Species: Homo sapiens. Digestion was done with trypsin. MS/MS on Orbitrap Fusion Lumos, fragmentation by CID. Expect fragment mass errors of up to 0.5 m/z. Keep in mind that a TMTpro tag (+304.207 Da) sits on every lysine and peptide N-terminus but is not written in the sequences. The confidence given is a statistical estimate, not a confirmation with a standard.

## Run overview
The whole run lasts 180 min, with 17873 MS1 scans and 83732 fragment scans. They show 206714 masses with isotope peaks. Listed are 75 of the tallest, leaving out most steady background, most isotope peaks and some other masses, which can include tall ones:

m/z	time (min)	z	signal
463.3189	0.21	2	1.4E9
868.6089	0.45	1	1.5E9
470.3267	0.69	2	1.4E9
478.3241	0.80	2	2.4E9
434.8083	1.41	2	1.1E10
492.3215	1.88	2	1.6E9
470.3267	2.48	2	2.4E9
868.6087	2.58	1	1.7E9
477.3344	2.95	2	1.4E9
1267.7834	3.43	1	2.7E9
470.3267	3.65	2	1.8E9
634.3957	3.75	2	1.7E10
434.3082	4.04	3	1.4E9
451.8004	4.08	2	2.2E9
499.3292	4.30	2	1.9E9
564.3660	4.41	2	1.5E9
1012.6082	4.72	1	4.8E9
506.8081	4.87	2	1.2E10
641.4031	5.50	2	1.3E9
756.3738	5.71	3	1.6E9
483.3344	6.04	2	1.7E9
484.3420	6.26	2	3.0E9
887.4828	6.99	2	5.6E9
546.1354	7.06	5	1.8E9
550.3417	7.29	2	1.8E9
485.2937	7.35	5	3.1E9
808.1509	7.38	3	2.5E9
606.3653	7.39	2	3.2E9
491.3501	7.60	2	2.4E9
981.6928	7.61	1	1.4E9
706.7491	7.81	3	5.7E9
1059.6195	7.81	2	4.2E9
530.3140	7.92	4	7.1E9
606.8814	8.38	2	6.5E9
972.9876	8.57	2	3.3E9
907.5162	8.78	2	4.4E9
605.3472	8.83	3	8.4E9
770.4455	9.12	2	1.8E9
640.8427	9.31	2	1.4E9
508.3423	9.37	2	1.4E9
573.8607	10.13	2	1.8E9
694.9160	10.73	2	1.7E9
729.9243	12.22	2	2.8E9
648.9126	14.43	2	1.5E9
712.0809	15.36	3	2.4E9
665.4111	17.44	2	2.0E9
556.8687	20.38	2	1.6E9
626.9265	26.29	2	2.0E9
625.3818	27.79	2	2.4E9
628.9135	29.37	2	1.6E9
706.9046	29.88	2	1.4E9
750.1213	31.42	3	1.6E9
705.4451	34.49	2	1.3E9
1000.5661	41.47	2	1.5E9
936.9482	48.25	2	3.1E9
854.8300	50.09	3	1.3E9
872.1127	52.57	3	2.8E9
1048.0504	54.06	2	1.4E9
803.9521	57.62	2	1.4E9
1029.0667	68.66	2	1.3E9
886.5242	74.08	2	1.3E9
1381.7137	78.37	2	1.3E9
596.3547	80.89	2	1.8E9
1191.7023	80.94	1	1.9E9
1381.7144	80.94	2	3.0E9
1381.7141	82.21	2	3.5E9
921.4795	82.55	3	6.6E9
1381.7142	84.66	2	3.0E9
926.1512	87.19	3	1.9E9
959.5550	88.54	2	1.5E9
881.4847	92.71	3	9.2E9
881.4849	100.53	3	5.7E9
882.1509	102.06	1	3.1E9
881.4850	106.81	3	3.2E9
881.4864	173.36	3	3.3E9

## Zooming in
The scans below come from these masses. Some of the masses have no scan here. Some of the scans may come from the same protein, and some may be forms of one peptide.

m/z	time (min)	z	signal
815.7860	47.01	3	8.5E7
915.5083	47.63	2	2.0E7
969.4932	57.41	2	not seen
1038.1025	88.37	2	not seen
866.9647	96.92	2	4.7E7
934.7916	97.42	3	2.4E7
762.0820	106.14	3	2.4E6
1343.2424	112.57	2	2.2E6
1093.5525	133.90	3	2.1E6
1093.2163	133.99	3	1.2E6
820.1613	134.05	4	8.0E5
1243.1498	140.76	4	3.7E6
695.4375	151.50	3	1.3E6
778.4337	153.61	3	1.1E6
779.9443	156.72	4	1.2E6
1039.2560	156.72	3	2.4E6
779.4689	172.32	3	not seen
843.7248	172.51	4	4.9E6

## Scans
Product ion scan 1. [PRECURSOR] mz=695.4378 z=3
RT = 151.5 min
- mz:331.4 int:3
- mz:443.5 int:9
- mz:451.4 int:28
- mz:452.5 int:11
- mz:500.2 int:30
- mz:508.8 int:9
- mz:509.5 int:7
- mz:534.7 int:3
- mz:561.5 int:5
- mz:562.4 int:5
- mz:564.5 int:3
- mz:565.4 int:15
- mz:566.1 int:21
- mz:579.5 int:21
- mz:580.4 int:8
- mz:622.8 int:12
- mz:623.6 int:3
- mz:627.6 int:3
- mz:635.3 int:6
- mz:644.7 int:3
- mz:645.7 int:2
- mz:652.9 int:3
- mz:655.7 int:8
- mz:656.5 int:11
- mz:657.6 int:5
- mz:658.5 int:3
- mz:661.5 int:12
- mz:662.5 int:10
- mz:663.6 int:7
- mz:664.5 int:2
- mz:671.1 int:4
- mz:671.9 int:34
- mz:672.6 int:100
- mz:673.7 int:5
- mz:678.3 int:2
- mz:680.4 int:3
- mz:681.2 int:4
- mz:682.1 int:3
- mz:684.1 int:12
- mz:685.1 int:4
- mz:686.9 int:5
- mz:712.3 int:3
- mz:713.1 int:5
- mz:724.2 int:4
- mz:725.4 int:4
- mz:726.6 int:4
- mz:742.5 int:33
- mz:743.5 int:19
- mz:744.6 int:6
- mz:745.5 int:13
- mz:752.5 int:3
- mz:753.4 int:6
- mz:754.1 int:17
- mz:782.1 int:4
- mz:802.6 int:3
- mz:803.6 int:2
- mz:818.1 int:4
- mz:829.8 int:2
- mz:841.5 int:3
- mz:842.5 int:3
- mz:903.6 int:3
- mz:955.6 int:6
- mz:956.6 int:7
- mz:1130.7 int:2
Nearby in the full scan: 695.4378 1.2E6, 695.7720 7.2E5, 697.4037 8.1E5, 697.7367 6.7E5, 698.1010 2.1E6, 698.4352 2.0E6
Peptide call: ALSLLTLLNVYQK
How sure: 99%
Peak annotations: 443.5 b(6)-H2O 2+; 451.4 y(1); 500.2 b(7)-H2O 2+; 508.8 b(7) 2+; 562.4 y(2)-NH3; 565.4 b(8) 2+; 579.5 y(2); 580.4 y(2) M+1; 622.8 b(9) 2+; 661.5 a(4); 671.9 b(10) 2+; 742.5 y(3); 743.5 y(3) M+1; 802.6 b(5); 841.5 y(4); 903.6 b(6); 955.6 y(5)

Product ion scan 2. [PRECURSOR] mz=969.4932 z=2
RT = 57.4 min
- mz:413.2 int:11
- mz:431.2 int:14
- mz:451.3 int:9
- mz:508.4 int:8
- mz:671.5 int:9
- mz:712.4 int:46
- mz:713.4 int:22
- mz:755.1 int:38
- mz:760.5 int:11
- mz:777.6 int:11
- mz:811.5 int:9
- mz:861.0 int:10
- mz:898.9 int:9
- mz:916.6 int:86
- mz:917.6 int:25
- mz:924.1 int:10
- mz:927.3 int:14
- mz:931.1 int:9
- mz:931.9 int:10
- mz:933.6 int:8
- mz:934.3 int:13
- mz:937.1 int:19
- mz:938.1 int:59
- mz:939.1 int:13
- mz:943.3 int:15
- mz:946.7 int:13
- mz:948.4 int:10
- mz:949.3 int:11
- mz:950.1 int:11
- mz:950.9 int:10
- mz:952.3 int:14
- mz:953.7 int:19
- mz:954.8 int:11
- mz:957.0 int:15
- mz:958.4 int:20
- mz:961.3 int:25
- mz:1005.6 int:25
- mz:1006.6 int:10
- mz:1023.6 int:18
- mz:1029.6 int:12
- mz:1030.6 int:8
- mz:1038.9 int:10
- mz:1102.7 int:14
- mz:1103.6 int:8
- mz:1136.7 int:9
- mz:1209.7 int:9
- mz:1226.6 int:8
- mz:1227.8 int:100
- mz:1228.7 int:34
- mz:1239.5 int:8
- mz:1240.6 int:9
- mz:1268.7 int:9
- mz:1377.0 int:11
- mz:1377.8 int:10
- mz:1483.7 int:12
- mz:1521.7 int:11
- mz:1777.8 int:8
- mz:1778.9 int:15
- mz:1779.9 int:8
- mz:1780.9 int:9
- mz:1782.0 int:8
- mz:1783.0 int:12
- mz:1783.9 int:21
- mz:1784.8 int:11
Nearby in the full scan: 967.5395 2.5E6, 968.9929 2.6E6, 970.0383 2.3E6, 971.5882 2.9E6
Peptide call: QQHLSSLQDYMQR
How sure: 90%
Peak annotations: 671.5 b(9) 2+; 712.4 y(5); 713.4 y(5) M+1; 811.5 b(4); 953.7 y(7); 954.8 y(7) M+1; 1209.7 b(8)-NH3; 1226.6 b(8); 1240.6 y(10)

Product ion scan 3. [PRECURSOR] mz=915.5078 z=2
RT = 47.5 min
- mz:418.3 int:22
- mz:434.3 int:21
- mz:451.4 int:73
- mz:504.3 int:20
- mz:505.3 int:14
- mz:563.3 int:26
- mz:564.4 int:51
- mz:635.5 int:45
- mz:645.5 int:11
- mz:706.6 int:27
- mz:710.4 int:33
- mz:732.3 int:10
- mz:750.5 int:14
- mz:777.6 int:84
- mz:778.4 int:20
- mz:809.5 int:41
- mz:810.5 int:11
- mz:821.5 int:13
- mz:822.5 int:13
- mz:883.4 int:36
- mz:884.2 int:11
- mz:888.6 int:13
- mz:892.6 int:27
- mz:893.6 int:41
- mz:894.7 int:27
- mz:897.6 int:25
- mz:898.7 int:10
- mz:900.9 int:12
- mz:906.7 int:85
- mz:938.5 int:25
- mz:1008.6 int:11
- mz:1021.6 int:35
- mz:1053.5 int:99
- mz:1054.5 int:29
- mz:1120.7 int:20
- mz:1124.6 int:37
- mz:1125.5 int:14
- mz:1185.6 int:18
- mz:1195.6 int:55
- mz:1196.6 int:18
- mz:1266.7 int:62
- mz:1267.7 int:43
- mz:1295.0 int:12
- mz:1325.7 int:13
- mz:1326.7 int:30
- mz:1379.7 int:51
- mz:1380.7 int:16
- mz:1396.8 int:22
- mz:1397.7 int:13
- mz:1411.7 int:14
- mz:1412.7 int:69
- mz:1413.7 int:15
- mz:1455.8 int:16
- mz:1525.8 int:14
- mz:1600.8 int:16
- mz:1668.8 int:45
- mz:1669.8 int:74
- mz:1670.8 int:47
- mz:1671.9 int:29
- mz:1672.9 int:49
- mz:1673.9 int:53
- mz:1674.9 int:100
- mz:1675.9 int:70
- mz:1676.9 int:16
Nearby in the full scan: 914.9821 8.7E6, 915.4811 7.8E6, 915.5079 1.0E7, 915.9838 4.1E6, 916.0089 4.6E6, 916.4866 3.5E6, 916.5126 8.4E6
Peptide call: EEFVEDAAALK
How sure: 99%
Peak annotations: 434.3 b(1); 451.4 y(1); 563.3 b(2); 564.4 y(2); 635.5 y(3); 706.6 y(4); 710.4 b(3); 777.6 y(5); 778.4 y(5) M+1; 809.5 b(4); 810.5 b(4) M+1; 892.6 y(6); 906.7 precursor-H2O 2+; 938.5 b(5); 1021.6 y(7); 1053.5 b(6); 1054.5 b(6) M+1; 1120.7 y(8); 1124.6 b(7); 1125.5 b(7) M+1; 1195.6 b(8); 1196.6 b(8) M+1; 1266.7 b(9); 1379.7 b(10); 1380.7 b(10) M+1; 1396.8 y(10); 1397.7 y(10) M+1

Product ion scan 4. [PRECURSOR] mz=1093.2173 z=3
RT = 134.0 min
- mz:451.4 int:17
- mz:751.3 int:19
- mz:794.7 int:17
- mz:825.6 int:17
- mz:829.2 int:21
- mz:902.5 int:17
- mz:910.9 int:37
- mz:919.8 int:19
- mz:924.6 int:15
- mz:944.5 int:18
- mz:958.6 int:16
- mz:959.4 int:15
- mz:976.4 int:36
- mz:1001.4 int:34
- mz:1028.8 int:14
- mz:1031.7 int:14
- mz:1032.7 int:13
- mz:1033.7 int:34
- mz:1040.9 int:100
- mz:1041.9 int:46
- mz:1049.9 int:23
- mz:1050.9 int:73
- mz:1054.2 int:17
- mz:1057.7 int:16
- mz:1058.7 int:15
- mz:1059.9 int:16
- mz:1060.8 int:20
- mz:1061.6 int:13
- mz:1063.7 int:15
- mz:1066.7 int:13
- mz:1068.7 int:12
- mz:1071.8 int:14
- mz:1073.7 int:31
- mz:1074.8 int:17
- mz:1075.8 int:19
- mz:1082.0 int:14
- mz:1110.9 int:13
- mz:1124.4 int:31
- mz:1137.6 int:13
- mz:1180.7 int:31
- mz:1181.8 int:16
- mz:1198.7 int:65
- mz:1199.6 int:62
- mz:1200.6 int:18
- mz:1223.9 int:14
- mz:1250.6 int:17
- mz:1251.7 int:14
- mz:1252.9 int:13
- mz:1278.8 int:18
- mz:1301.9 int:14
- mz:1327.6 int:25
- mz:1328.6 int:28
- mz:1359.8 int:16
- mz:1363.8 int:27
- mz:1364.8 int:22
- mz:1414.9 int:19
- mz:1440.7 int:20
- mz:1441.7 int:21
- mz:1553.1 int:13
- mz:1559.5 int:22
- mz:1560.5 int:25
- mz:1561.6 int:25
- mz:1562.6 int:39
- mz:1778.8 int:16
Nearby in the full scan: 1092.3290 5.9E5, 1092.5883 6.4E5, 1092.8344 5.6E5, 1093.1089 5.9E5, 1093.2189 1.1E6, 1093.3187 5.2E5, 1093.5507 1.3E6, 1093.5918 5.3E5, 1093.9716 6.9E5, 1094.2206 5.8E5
Peptide call: EFEDVVNILHSSYLEPTSVTNFNYR
How sure: 90%
Peak annotations: 751.3 b(10) 2+; 794.7 b(11) 2+; 825.6 b(4); 919.8 b(13) 2+; 924.6 b(5); 976.4 b(14) 2+; 1031.7 b(15)-H2O 2+; 1040.9 b(15) 2+; 1137.6 b(7); 1198.7 y(10); 1199.6 y(10) M+1; 1223.9 b(19)-H2O 2+; 1250.6 b(8); 1251.7 b(8) M+1; 1327.6 y(11); 1363.8 b(9); 1364.8 b(9) M+1; 1440.7 y(12); 1441.7 y(12) M+1

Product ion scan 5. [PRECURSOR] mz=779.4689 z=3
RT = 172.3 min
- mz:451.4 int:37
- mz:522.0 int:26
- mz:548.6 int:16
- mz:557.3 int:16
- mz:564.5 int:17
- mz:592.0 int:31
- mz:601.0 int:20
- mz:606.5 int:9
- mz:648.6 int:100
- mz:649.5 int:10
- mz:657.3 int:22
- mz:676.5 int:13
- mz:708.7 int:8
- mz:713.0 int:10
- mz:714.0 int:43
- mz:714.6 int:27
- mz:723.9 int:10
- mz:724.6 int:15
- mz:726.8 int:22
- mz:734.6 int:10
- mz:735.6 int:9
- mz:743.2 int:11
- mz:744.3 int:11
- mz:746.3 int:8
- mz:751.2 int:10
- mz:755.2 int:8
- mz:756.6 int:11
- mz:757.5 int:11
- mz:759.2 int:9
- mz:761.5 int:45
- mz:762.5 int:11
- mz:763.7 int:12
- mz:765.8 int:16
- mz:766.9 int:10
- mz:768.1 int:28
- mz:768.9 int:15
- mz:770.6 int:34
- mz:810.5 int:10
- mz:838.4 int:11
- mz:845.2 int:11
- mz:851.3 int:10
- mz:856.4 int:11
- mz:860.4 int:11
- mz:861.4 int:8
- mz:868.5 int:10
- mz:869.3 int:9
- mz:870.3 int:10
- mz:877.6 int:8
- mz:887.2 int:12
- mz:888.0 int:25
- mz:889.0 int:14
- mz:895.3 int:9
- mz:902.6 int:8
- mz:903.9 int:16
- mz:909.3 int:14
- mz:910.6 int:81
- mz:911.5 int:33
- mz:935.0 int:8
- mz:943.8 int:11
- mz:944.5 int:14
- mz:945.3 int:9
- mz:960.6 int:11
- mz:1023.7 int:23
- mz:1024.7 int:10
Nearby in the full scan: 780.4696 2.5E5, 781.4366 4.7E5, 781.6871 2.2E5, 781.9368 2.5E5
Peptide call: YYLLNAASLLPVLALELR
How sure: 90%
Peak annotations: 714.0 b(10) 2+; 714.6 y(6); 744.3 b(3); 868.5 b(13) 2+; 910.6 y(8); 911.5 y(8) M+1; 935.0 y(17) 2+; 960.6 b(15) 2+; 1023.7 y(9); 1024.7 y(9) M+1

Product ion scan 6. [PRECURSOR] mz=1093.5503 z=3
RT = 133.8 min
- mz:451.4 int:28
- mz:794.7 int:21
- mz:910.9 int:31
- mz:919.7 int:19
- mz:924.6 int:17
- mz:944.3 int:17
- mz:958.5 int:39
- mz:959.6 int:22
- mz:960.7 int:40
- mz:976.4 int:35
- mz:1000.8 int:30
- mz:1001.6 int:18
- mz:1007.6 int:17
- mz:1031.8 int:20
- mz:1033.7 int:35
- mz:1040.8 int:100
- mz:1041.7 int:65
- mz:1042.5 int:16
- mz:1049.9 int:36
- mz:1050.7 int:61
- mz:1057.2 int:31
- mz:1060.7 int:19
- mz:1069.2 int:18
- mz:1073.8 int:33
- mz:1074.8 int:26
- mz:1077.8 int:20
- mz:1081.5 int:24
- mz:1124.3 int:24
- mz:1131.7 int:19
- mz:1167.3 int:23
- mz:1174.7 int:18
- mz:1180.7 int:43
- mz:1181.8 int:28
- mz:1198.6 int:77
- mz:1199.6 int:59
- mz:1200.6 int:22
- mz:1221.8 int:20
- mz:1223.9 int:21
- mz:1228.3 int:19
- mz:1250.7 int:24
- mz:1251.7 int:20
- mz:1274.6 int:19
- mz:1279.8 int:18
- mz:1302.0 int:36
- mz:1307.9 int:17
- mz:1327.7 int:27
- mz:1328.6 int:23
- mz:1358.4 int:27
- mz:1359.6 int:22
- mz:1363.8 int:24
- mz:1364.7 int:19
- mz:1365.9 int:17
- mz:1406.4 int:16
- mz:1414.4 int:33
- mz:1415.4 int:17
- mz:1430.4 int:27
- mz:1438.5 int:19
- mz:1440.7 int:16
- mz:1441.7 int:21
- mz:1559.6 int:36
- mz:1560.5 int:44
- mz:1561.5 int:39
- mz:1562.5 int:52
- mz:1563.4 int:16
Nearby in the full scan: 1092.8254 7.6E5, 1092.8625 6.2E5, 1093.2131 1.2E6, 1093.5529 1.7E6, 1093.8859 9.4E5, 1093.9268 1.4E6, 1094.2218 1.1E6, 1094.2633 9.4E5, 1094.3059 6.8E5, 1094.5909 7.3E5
Peptide call: EFEDVVNILHSSYLEPTSVTNFNYR with an M+1 precursor
How sure: 40%
Next best: EFEDVVNILHSSYLEPTSVTN(+0.98)FNYR, probability 20%; EFEDVVN(+0.98)ILHSSYLEPTSVTNFNYR, probability 10%; EFEDVVNILHSSYLEPTSVTNFN(+0.98)YR, probability 10%
Either deamidation, or the instrument picked a heavier isotope.
Peak annotations (top candidate): 794.7 b(11) 2+; 919.7 b(13) 2+; 924.6 b(5); 976.4 b(14) 2+; 1031.8 b(15)-H2O 2+; 1040.8 b(15) 2+; 1198.6 y(10); 1199.6 y(10) M+1; 1223.9 b(19)-H2O 2+; 1250.7 b(8); 1251.7 b(8) M+1; 1327.7 y(11); 1328.6 y(11) M+1; 1363.8 b(9); 1364.7 b(9) M+1; 1440.7 y(12)

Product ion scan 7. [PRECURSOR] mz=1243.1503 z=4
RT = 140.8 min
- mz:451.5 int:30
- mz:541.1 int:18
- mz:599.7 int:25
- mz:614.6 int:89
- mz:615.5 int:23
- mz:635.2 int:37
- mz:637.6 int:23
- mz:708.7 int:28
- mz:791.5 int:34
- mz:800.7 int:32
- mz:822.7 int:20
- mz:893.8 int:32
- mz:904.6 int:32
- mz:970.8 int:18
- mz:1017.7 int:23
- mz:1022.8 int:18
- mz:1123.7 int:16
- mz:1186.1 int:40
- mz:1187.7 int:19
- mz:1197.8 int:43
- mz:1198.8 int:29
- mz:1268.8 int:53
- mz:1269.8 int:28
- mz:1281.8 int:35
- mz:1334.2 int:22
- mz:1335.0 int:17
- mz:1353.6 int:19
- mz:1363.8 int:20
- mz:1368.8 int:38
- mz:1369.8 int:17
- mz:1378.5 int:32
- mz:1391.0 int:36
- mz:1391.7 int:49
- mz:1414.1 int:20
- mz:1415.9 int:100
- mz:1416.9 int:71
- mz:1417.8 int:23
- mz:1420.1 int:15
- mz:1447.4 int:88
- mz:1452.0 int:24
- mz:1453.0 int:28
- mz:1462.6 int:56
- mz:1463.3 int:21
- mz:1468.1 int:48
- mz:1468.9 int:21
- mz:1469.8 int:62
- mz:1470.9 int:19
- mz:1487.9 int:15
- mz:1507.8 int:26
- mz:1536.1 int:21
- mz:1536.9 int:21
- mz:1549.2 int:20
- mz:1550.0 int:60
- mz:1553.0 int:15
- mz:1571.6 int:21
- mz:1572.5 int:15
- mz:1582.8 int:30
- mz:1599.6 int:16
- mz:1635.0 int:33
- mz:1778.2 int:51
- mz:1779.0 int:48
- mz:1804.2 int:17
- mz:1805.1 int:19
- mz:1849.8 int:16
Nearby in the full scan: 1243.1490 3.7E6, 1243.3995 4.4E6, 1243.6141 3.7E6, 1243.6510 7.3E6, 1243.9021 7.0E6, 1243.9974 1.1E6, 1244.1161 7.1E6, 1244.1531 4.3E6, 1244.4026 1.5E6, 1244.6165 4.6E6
Peptide call: YSDLTTLVAFPSSSVYPTKDEENNPLETEYGLSVYK
How sure: 90%
Peak annotations: 451.5 y(1); 599.7 b(8) 2+; 614.6 y(2); 615.5 y(2) M+1; 635.2 b(9) 2+; 708.7 b(10) 2+; 800.7 y(4); 970.8 y(6); 1186.1 y(26) 3+; 1197.8 b(8); 1198.8 b(8) M+1; 1268.8 b(9); 1269.8 b(9) M+1; 1334.2 b(19) 2+; 1363.8 y(9); 1368.8 y(18) 2+; 1391.7 b(20) 2+; 1415.9 b(10); 1416.9 b(10) M+1; 1468.1 y(20) 2+; 1549.2 y(21) 2+; 1778.2 y(26) 2+; 1804.2 b(27) 2+

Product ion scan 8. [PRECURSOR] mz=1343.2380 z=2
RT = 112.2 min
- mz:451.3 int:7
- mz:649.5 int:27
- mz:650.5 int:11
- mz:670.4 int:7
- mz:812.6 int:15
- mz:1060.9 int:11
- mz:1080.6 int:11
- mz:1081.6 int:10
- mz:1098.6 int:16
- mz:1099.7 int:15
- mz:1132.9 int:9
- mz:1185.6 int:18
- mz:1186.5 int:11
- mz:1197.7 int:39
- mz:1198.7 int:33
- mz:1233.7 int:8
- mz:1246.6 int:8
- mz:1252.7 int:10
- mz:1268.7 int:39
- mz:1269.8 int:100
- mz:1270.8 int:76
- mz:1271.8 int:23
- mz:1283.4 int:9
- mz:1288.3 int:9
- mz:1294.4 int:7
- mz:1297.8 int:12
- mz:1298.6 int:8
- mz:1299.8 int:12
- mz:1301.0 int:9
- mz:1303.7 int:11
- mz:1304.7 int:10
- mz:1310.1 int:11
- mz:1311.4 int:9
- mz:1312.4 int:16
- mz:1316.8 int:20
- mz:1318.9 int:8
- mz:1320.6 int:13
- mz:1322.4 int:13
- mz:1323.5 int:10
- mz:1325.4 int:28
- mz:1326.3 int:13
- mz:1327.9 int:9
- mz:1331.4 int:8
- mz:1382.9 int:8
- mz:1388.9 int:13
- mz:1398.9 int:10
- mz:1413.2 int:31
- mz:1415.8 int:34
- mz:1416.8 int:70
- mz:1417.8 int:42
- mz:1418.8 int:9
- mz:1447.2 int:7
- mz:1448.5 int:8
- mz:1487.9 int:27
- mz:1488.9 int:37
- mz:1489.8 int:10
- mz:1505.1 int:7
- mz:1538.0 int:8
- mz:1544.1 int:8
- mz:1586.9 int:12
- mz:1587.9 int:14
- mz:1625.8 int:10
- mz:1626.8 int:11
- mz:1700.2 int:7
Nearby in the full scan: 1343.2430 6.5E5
Peptide call: YSDLTTLVAFPSSSVYPTK with an M+1 precursor
How sure: 99%
Peak annotations: 451.3 y(1); 649.5 y(3); 650.5 y(3) M+1; 670.4 b(3); 812.6 y(4); 1080.6 b(7)-H2O; 1098.6 b(7); 1197.7 b(8); 1198.7 b(8) M+1; 1252.7 y(9)-NH3; 1268.7 b(9); 1269.8 y(9); 1270.8 y(9) M+1; 1415.8 b(10); 1416.8 y(10); 1417.8 y(10) M+1; 1487.9 y(11); 1586.9 y(12); 1587.9 y(12) M+1; 1700.2 y(13)

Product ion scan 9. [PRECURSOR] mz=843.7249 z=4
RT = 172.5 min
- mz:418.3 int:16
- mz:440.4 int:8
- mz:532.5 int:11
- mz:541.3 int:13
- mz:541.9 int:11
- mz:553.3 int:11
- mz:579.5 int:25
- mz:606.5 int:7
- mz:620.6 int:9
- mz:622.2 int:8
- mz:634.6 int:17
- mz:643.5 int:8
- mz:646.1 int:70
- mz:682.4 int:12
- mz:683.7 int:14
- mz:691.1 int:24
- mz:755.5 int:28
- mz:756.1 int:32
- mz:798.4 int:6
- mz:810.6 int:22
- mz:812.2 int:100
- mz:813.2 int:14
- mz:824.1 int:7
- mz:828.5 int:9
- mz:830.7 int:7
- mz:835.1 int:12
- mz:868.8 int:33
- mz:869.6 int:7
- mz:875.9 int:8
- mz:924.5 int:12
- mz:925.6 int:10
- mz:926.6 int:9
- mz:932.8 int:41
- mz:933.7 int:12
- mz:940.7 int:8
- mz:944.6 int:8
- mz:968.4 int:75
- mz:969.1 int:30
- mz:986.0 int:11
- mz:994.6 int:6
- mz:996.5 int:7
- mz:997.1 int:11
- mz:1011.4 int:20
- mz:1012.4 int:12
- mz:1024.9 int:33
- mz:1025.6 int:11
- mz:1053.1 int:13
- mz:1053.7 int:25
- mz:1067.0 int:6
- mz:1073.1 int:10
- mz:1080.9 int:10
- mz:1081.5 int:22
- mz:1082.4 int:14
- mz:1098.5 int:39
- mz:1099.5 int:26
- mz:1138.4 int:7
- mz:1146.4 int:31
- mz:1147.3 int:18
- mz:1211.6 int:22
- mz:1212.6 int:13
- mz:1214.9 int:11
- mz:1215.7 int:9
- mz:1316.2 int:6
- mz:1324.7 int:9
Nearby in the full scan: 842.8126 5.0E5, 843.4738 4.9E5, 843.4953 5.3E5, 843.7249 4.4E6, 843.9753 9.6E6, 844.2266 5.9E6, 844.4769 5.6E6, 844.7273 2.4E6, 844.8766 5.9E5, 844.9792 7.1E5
Peptide call: IPQVTTHWLEILQALLLSSNQELQHR
How sure: 99%
Peak annotations: 418.3 b(1); 440.4 y(3); 541.3 b(7) 2+; 553.3 y(4); 606.5 y(10) 2+; 634.6 b(8) 2+; 643.5 b(3); 682.4 y(5); 691.1 b(9) 2+; 812.2 b(11) 2+; 868.8 b(12) 2+; 924.5 y(7); 932.8 b(13) 2+; 944.6 b(6); 968.4 b(14) 2+; 994.6 y(8)-NH3; 996.5 y(17) 2+; 1011.4 y(8); 1012.4 y(8) M+1; 1024.9 b(15) 2+; 1053.1 y(18) 2+; 1081.5 b(7) or y(9)-NH3; 1098.5 y(9); 1099.5 y(9) M+1; 1146.4 y(19) 2+; 1211.6 y(10); 1212.6 y(10) M+1; 1214.9 y(20) 2+; 1316.2 y(22) 2+; 1324.7 y(11)

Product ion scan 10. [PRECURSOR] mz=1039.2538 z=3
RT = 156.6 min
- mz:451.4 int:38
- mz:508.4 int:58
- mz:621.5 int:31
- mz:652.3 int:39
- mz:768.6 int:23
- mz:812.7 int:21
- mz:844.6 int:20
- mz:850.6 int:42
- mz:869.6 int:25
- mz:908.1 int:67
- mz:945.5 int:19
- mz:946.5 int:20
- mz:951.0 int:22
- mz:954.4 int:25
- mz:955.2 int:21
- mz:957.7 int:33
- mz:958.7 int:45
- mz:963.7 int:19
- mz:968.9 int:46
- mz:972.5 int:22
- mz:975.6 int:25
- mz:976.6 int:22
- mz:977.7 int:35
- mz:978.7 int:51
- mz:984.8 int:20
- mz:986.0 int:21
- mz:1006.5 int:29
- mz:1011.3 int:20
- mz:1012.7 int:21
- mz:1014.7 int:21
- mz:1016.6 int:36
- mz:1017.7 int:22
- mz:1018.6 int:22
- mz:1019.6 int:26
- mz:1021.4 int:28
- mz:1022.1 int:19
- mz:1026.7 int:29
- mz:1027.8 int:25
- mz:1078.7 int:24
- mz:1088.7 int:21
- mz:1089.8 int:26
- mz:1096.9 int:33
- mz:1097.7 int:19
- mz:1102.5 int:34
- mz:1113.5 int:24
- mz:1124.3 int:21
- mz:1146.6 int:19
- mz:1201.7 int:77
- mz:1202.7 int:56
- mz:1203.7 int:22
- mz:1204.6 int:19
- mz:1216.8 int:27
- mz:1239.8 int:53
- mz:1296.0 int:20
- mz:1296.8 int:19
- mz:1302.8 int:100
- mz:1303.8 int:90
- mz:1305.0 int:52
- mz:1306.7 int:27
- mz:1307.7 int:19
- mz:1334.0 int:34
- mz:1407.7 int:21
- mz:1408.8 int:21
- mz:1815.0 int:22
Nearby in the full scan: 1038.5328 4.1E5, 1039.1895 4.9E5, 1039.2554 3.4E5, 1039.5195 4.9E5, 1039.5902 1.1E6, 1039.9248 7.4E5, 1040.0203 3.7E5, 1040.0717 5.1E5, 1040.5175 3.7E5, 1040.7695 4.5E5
Peptide call: VTNVGSLLLTPQENESLFTFLGK
How sure: 99%
Peak annotations: 451.4 y(1); 508.4 y(2); 621.5 y(3); 768.6 y(4); 844.6 b(6)-H2O; 869.6 y(5); 957.7 b(7)-H2O or y(14) 2+; 975.6 b(7); 1014.7 y(15) 2+; 1016.6 y(6); 1017.7 y(6) M+1; 1088.7 b(8); 1124.3 b(18) 2+; 1201.7 b(9); 1202.7 b(9) M+1; 1216.8 y(8); 1296.0 b(21)-H2O 2+; 1302.8 b(10); 1303.8 b(10) M+1; 1305.0 b(21) 2+; 1306.7 y(21) 2+

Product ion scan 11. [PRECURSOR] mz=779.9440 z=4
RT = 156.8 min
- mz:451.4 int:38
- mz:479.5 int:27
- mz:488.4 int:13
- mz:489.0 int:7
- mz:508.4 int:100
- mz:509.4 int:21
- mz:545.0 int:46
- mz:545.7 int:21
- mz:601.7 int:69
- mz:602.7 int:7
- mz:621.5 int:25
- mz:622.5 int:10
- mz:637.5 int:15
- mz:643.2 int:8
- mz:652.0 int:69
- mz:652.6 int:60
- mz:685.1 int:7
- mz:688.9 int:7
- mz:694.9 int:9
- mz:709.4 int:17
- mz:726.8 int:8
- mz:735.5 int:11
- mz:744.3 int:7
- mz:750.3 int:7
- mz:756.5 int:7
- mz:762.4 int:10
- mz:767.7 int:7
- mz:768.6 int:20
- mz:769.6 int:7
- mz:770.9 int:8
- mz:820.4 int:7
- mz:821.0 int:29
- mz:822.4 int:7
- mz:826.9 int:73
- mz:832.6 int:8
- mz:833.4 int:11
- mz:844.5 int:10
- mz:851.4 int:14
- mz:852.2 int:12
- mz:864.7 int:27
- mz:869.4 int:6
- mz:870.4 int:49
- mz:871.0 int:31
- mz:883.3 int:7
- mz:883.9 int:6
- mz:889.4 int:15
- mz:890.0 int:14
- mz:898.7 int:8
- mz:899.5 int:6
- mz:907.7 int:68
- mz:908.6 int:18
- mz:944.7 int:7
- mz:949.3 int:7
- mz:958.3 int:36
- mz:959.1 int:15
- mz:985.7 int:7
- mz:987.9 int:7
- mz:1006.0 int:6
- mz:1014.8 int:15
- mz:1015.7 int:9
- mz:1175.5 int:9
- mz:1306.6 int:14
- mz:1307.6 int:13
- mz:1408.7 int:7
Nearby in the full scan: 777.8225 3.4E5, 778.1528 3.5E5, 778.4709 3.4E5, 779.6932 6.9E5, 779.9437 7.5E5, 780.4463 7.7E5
Peptide call: VTNVGSLLLTPQENESLFTFLGK with an M+1 precursor
How sure: 80%
Next best: VTNVGSLLLTPQEN(+0.98)ESLFTFLGK, probability 5%
Either deamidation, or the instrument picked a heavier isotope.
Peak annotations (top candidate): 451.4 y(1); 488.4 b(7) 2+ or b(2)-NH3; 508.4 y(2); 509.4 y(2) M+1; 545.0 b(8) 2+; 621.5 y(3); 622.5 y(3) M+1; 652.0 b(10) 2+; 768.6 y(4); 769.6 y(4) M+1; 844.5 b(6)-H2O; 869.4 y(5); 898.7 y(13)-H2O 2+; 907.7 y(13) 2+; 958.3 y(14) 2+; 1014.8 y(15) 2+; 1306.6 y(21) 2+

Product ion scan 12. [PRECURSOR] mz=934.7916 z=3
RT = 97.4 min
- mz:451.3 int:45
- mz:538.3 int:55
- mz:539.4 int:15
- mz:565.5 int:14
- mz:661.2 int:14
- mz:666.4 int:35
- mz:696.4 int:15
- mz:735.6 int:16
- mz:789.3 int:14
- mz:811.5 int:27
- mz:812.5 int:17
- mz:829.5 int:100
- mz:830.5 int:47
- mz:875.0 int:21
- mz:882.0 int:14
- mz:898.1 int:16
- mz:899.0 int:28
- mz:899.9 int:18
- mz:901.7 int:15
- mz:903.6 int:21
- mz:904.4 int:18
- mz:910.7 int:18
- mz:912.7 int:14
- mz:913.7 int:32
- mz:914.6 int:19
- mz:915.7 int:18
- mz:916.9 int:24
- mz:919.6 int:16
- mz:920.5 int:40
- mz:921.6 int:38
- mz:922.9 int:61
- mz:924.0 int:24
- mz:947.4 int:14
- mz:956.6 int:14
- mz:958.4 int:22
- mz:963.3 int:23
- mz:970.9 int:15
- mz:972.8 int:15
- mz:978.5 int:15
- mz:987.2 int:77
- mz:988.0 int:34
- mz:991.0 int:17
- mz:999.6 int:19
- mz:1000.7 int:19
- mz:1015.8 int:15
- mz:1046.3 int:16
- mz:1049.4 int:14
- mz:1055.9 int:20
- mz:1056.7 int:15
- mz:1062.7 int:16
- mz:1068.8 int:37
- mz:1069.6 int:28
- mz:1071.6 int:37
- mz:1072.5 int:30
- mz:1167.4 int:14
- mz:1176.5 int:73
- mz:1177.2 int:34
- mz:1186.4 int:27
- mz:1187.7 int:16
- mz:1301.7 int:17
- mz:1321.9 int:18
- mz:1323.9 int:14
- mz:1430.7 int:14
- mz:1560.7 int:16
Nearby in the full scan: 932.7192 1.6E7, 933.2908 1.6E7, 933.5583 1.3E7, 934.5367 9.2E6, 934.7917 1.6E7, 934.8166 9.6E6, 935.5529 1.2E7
Peptide call: DYLDFLDDEEDQGIYQSK with an M+1 precursor
How sure: 70%
Next best: DYLDFLDDEEDQ(+0.98)GIYQSK, probability 15%
Peak annotations (top candidate): 451.3 y(1); 538.3 y(2); 539.4 y(2) M+1; 666.4 y(3); 696.4 b(3); 811.5 b(4) or y(4)-H2O; 829.5 y(4); 830.5 y(4) M+1; 922.9 y(13) 2+; 958.4 b(5); 987.2 b(14) 2+; 999.6 y(6); 1068.8 b(15) 2+; 1071.6 b(6); 1072.5 b(6) M+1; 1176.5 b(17) 2+; 1301.7 b(8); 1430.7 b(9)

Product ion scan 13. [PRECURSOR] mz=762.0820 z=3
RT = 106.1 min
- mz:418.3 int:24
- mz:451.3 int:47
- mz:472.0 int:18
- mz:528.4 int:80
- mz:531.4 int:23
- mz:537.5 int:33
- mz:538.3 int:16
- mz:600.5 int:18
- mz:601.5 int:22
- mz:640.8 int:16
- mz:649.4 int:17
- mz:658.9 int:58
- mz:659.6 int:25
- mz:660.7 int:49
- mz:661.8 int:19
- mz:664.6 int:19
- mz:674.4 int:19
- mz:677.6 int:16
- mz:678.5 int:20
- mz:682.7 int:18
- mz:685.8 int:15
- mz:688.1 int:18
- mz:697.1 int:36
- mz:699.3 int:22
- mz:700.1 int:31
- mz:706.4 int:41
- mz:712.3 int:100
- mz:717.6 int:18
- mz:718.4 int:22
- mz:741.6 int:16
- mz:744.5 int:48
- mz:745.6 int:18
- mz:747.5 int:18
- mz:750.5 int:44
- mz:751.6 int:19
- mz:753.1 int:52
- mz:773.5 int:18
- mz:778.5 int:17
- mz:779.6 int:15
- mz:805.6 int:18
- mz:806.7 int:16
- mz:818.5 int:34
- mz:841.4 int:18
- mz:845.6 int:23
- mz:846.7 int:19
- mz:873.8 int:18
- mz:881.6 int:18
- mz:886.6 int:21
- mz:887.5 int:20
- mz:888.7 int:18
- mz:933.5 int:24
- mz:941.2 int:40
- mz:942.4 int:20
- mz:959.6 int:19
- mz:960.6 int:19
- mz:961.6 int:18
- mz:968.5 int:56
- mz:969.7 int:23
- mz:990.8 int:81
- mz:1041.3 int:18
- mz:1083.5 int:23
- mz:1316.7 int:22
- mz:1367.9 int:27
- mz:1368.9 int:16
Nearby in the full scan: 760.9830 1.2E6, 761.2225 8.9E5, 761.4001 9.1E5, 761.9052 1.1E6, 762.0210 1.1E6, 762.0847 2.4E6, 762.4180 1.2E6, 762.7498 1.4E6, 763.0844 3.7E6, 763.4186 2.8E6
Peptide call: ILEVGGSLQDPPGELAVTAN
How sure: 90%
Peak annotations: 418.3 b(1); 531.4 b(2); 537.5 b(8) 2+; 658.9 b(10) 2+; 845.6 a(6); 941.2 b(16) 2+; 960.6 b(7); 968.5 y(10); 969.7 y(10) M+1; 990.8 b(17) 2+; 1041.3 b(18) 2+; 1083.5 y(11); 1316.7 b(10)

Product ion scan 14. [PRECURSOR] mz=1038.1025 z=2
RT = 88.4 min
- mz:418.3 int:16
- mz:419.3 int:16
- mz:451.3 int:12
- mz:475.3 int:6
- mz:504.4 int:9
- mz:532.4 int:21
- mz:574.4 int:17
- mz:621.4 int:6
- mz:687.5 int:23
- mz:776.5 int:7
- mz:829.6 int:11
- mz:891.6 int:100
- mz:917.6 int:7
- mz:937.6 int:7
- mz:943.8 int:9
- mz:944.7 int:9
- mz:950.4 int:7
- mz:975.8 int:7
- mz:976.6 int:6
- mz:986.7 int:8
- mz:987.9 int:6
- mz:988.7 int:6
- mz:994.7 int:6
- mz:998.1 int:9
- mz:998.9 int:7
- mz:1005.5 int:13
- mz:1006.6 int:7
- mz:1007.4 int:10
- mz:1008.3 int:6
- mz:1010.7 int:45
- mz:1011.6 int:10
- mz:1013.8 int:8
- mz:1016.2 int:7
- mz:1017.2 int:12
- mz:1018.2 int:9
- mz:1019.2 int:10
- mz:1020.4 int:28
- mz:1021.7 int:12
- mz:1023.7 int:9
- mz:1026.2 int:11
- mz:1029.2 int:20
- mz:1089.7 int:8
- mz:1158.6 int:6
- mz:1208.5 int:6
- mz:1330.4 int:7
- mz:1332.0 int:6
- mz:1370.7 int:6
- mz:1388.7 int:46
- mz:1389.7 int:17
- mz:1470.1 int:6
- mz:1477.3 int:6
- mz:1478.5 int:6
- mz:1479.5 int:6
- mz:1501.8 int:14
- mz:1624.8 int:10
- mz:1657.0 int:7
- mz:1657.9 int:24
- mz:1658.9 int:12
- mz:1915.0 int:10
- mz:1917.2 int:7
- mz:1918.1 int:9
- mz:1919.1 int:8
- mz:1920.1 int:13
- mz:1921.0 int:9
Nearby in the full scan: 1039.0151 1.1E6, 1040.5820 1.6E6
Peptide call: LGVIPSDFSYAGLK
How sure: 99%
Peak annotations: 418.3 b(1); 451.3 y(1); 475.3 b(2); 574.4 b(3); 621.4 y(3); 687.5 b(4); 829.6 y(13) 2+; 986.7 b(7); 1029.2 precursor-H2O 2+; 1089.7 y(7); 1370.7 y(10)-H2O; 1388.7 y(10); 1389.7 y(10) M+1; 1501.8 y(11); 1624.8 b(13); 1657.9 y(13); 1658.9 y(13) M+1

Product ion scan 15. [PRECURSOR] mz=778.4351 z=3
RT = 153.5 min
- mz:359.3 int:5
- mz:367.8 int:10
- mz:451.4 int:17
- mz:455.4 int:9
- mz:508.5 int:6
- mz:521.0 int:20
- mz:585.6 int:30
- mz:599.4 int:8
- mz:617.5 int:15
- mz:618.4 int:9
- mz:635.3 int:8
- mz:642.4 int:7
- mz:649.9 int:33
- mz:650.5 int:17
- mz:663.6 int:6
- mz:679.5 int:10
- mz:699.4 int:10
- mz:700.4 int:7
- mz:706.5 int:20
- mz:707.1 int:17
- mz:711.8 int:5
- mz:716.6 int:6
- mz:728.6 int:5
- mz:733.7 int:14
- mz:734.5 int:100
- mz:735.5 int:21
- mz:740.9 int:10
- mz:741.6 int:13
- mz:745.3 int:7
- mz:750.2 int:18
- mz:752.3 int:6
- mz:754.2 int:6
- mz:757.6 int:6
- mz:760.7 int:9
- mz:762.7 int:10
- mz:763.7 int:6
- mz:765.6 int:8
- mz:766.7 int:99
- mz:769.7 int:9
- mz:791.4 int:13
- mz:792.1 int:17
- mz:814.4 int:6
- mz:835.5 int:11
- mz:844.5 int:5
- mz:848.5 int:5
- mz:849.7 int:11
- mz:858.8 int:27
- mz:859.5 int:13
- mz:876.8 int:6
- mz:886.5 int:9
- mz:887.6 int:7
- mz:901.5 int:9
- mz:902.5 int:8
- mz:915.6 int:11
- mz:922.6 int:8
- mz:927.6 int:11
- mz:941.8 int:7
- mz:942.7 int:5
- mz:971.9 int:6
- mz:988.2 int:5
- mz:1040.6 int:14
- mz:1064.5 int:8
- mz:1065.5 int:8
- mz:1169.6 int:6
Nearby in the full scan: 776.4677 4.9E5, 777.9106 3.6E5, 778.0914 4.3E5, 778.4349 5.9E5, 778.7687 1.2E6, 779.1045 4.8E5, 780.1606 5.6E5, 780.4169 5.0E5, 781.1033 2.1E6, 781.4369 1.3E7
Peptide call: NFLTFLEELSTPEGK
How sure: 99%
Peak annotations: 367.8 y(4) 2+; 451.4 y(1); 508.5 y(2); 521.0 b(6) 2+; 585.6 b(7) 2+; 649.9 b(8) 2+; 679.5 b(3); 706.5 b(9) 2+; 734.5 y(4); 735.5 y(4) M+1; 750.2 b(10) 2+; 791.4 b(11)-H2O 2+; 835.5 y(5); 922.6 y(6); 927.6 b(5); 1040.6 b(6); 1169.6 b(7)

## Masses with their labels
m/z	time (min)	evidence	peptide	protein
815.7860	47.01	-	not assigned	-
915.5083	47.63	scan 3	EEFVEDAAALK	UNC45A
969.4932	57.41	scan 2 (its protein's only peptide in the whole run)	QQHLSSLQDYMQR	PPL (rests on one peptide)
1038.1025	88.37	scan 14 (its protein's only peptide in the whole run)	LGVIPSDFSYAGLK	PUS7L (rests on one peptide)
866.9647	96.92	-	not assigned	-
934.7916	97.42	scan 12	DYLDFLDDEEDQGIYQSK with an M+1 precursor (modification uncertain)	MCM3
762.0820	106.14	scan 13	ILEVGGSLQDPPGELAVTAN	UNC45A
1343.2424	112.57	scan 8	YSDLTTLVAFPSSSVYPTK with an M+1 precursor	MCM3
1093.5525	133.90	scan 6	EFEDVVNILHSSYLEPTSVTNFNYR with an M+1 precursor (only a guess)	TASOR, if the peptide is right
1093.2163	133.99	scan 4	EFEDVVNILHSSYLEPTSVTNFNYR	TASOR
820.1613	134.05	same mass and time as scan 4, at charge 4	EFEDVVNILHSSYLEPTSVTNFNYR	TASOR
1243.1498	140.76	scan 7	YSDLTTLVAFPSSSVYPTKDEENNPLETEYGLSVYK	MCM3
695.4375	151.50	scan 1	ALSLLTLLNVYQK	TASOR
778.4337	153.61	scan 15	NFLTFLEELSTPEGK	TASOR
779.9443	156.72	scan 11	VTNVGSLLLTPQENESLFTFLGK with an M+1 precursor (uncertain)	WASL
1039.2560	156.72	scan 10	VTNVGSLLLTPQENESLFTFLGK	WASL
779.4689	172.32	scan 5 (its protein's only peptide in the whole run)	YYLLNAASLLPVLALELR	NSUN3 (rests on one peptide)
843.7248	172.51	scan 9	IPQVTTHWLEILQALLLSSNQELQHR	UNC45A

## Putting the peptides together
- Scans 1, 4 and 15: 3 peptides of Protein TASOR (TASOR, Q9UK61). These scans cover residues 122-146, 1348-1362 and 1385-1397 of its 1670 residues. Scan 6 may belong here too.
- Scans 3, 9 and 13: 3 peptides of Protein unc-45 homolog A (UNC45A, Q9H3U1). These scans cover residues 347-366, 562-572 and 856-881 of its 944 residues.
- Scans 7, 8 and 12: 3 peptides of DNA replication licensing factor MCM3 (MCM3, P25205). These scans cover residues 18-35 and 159-194 of its 808 residues.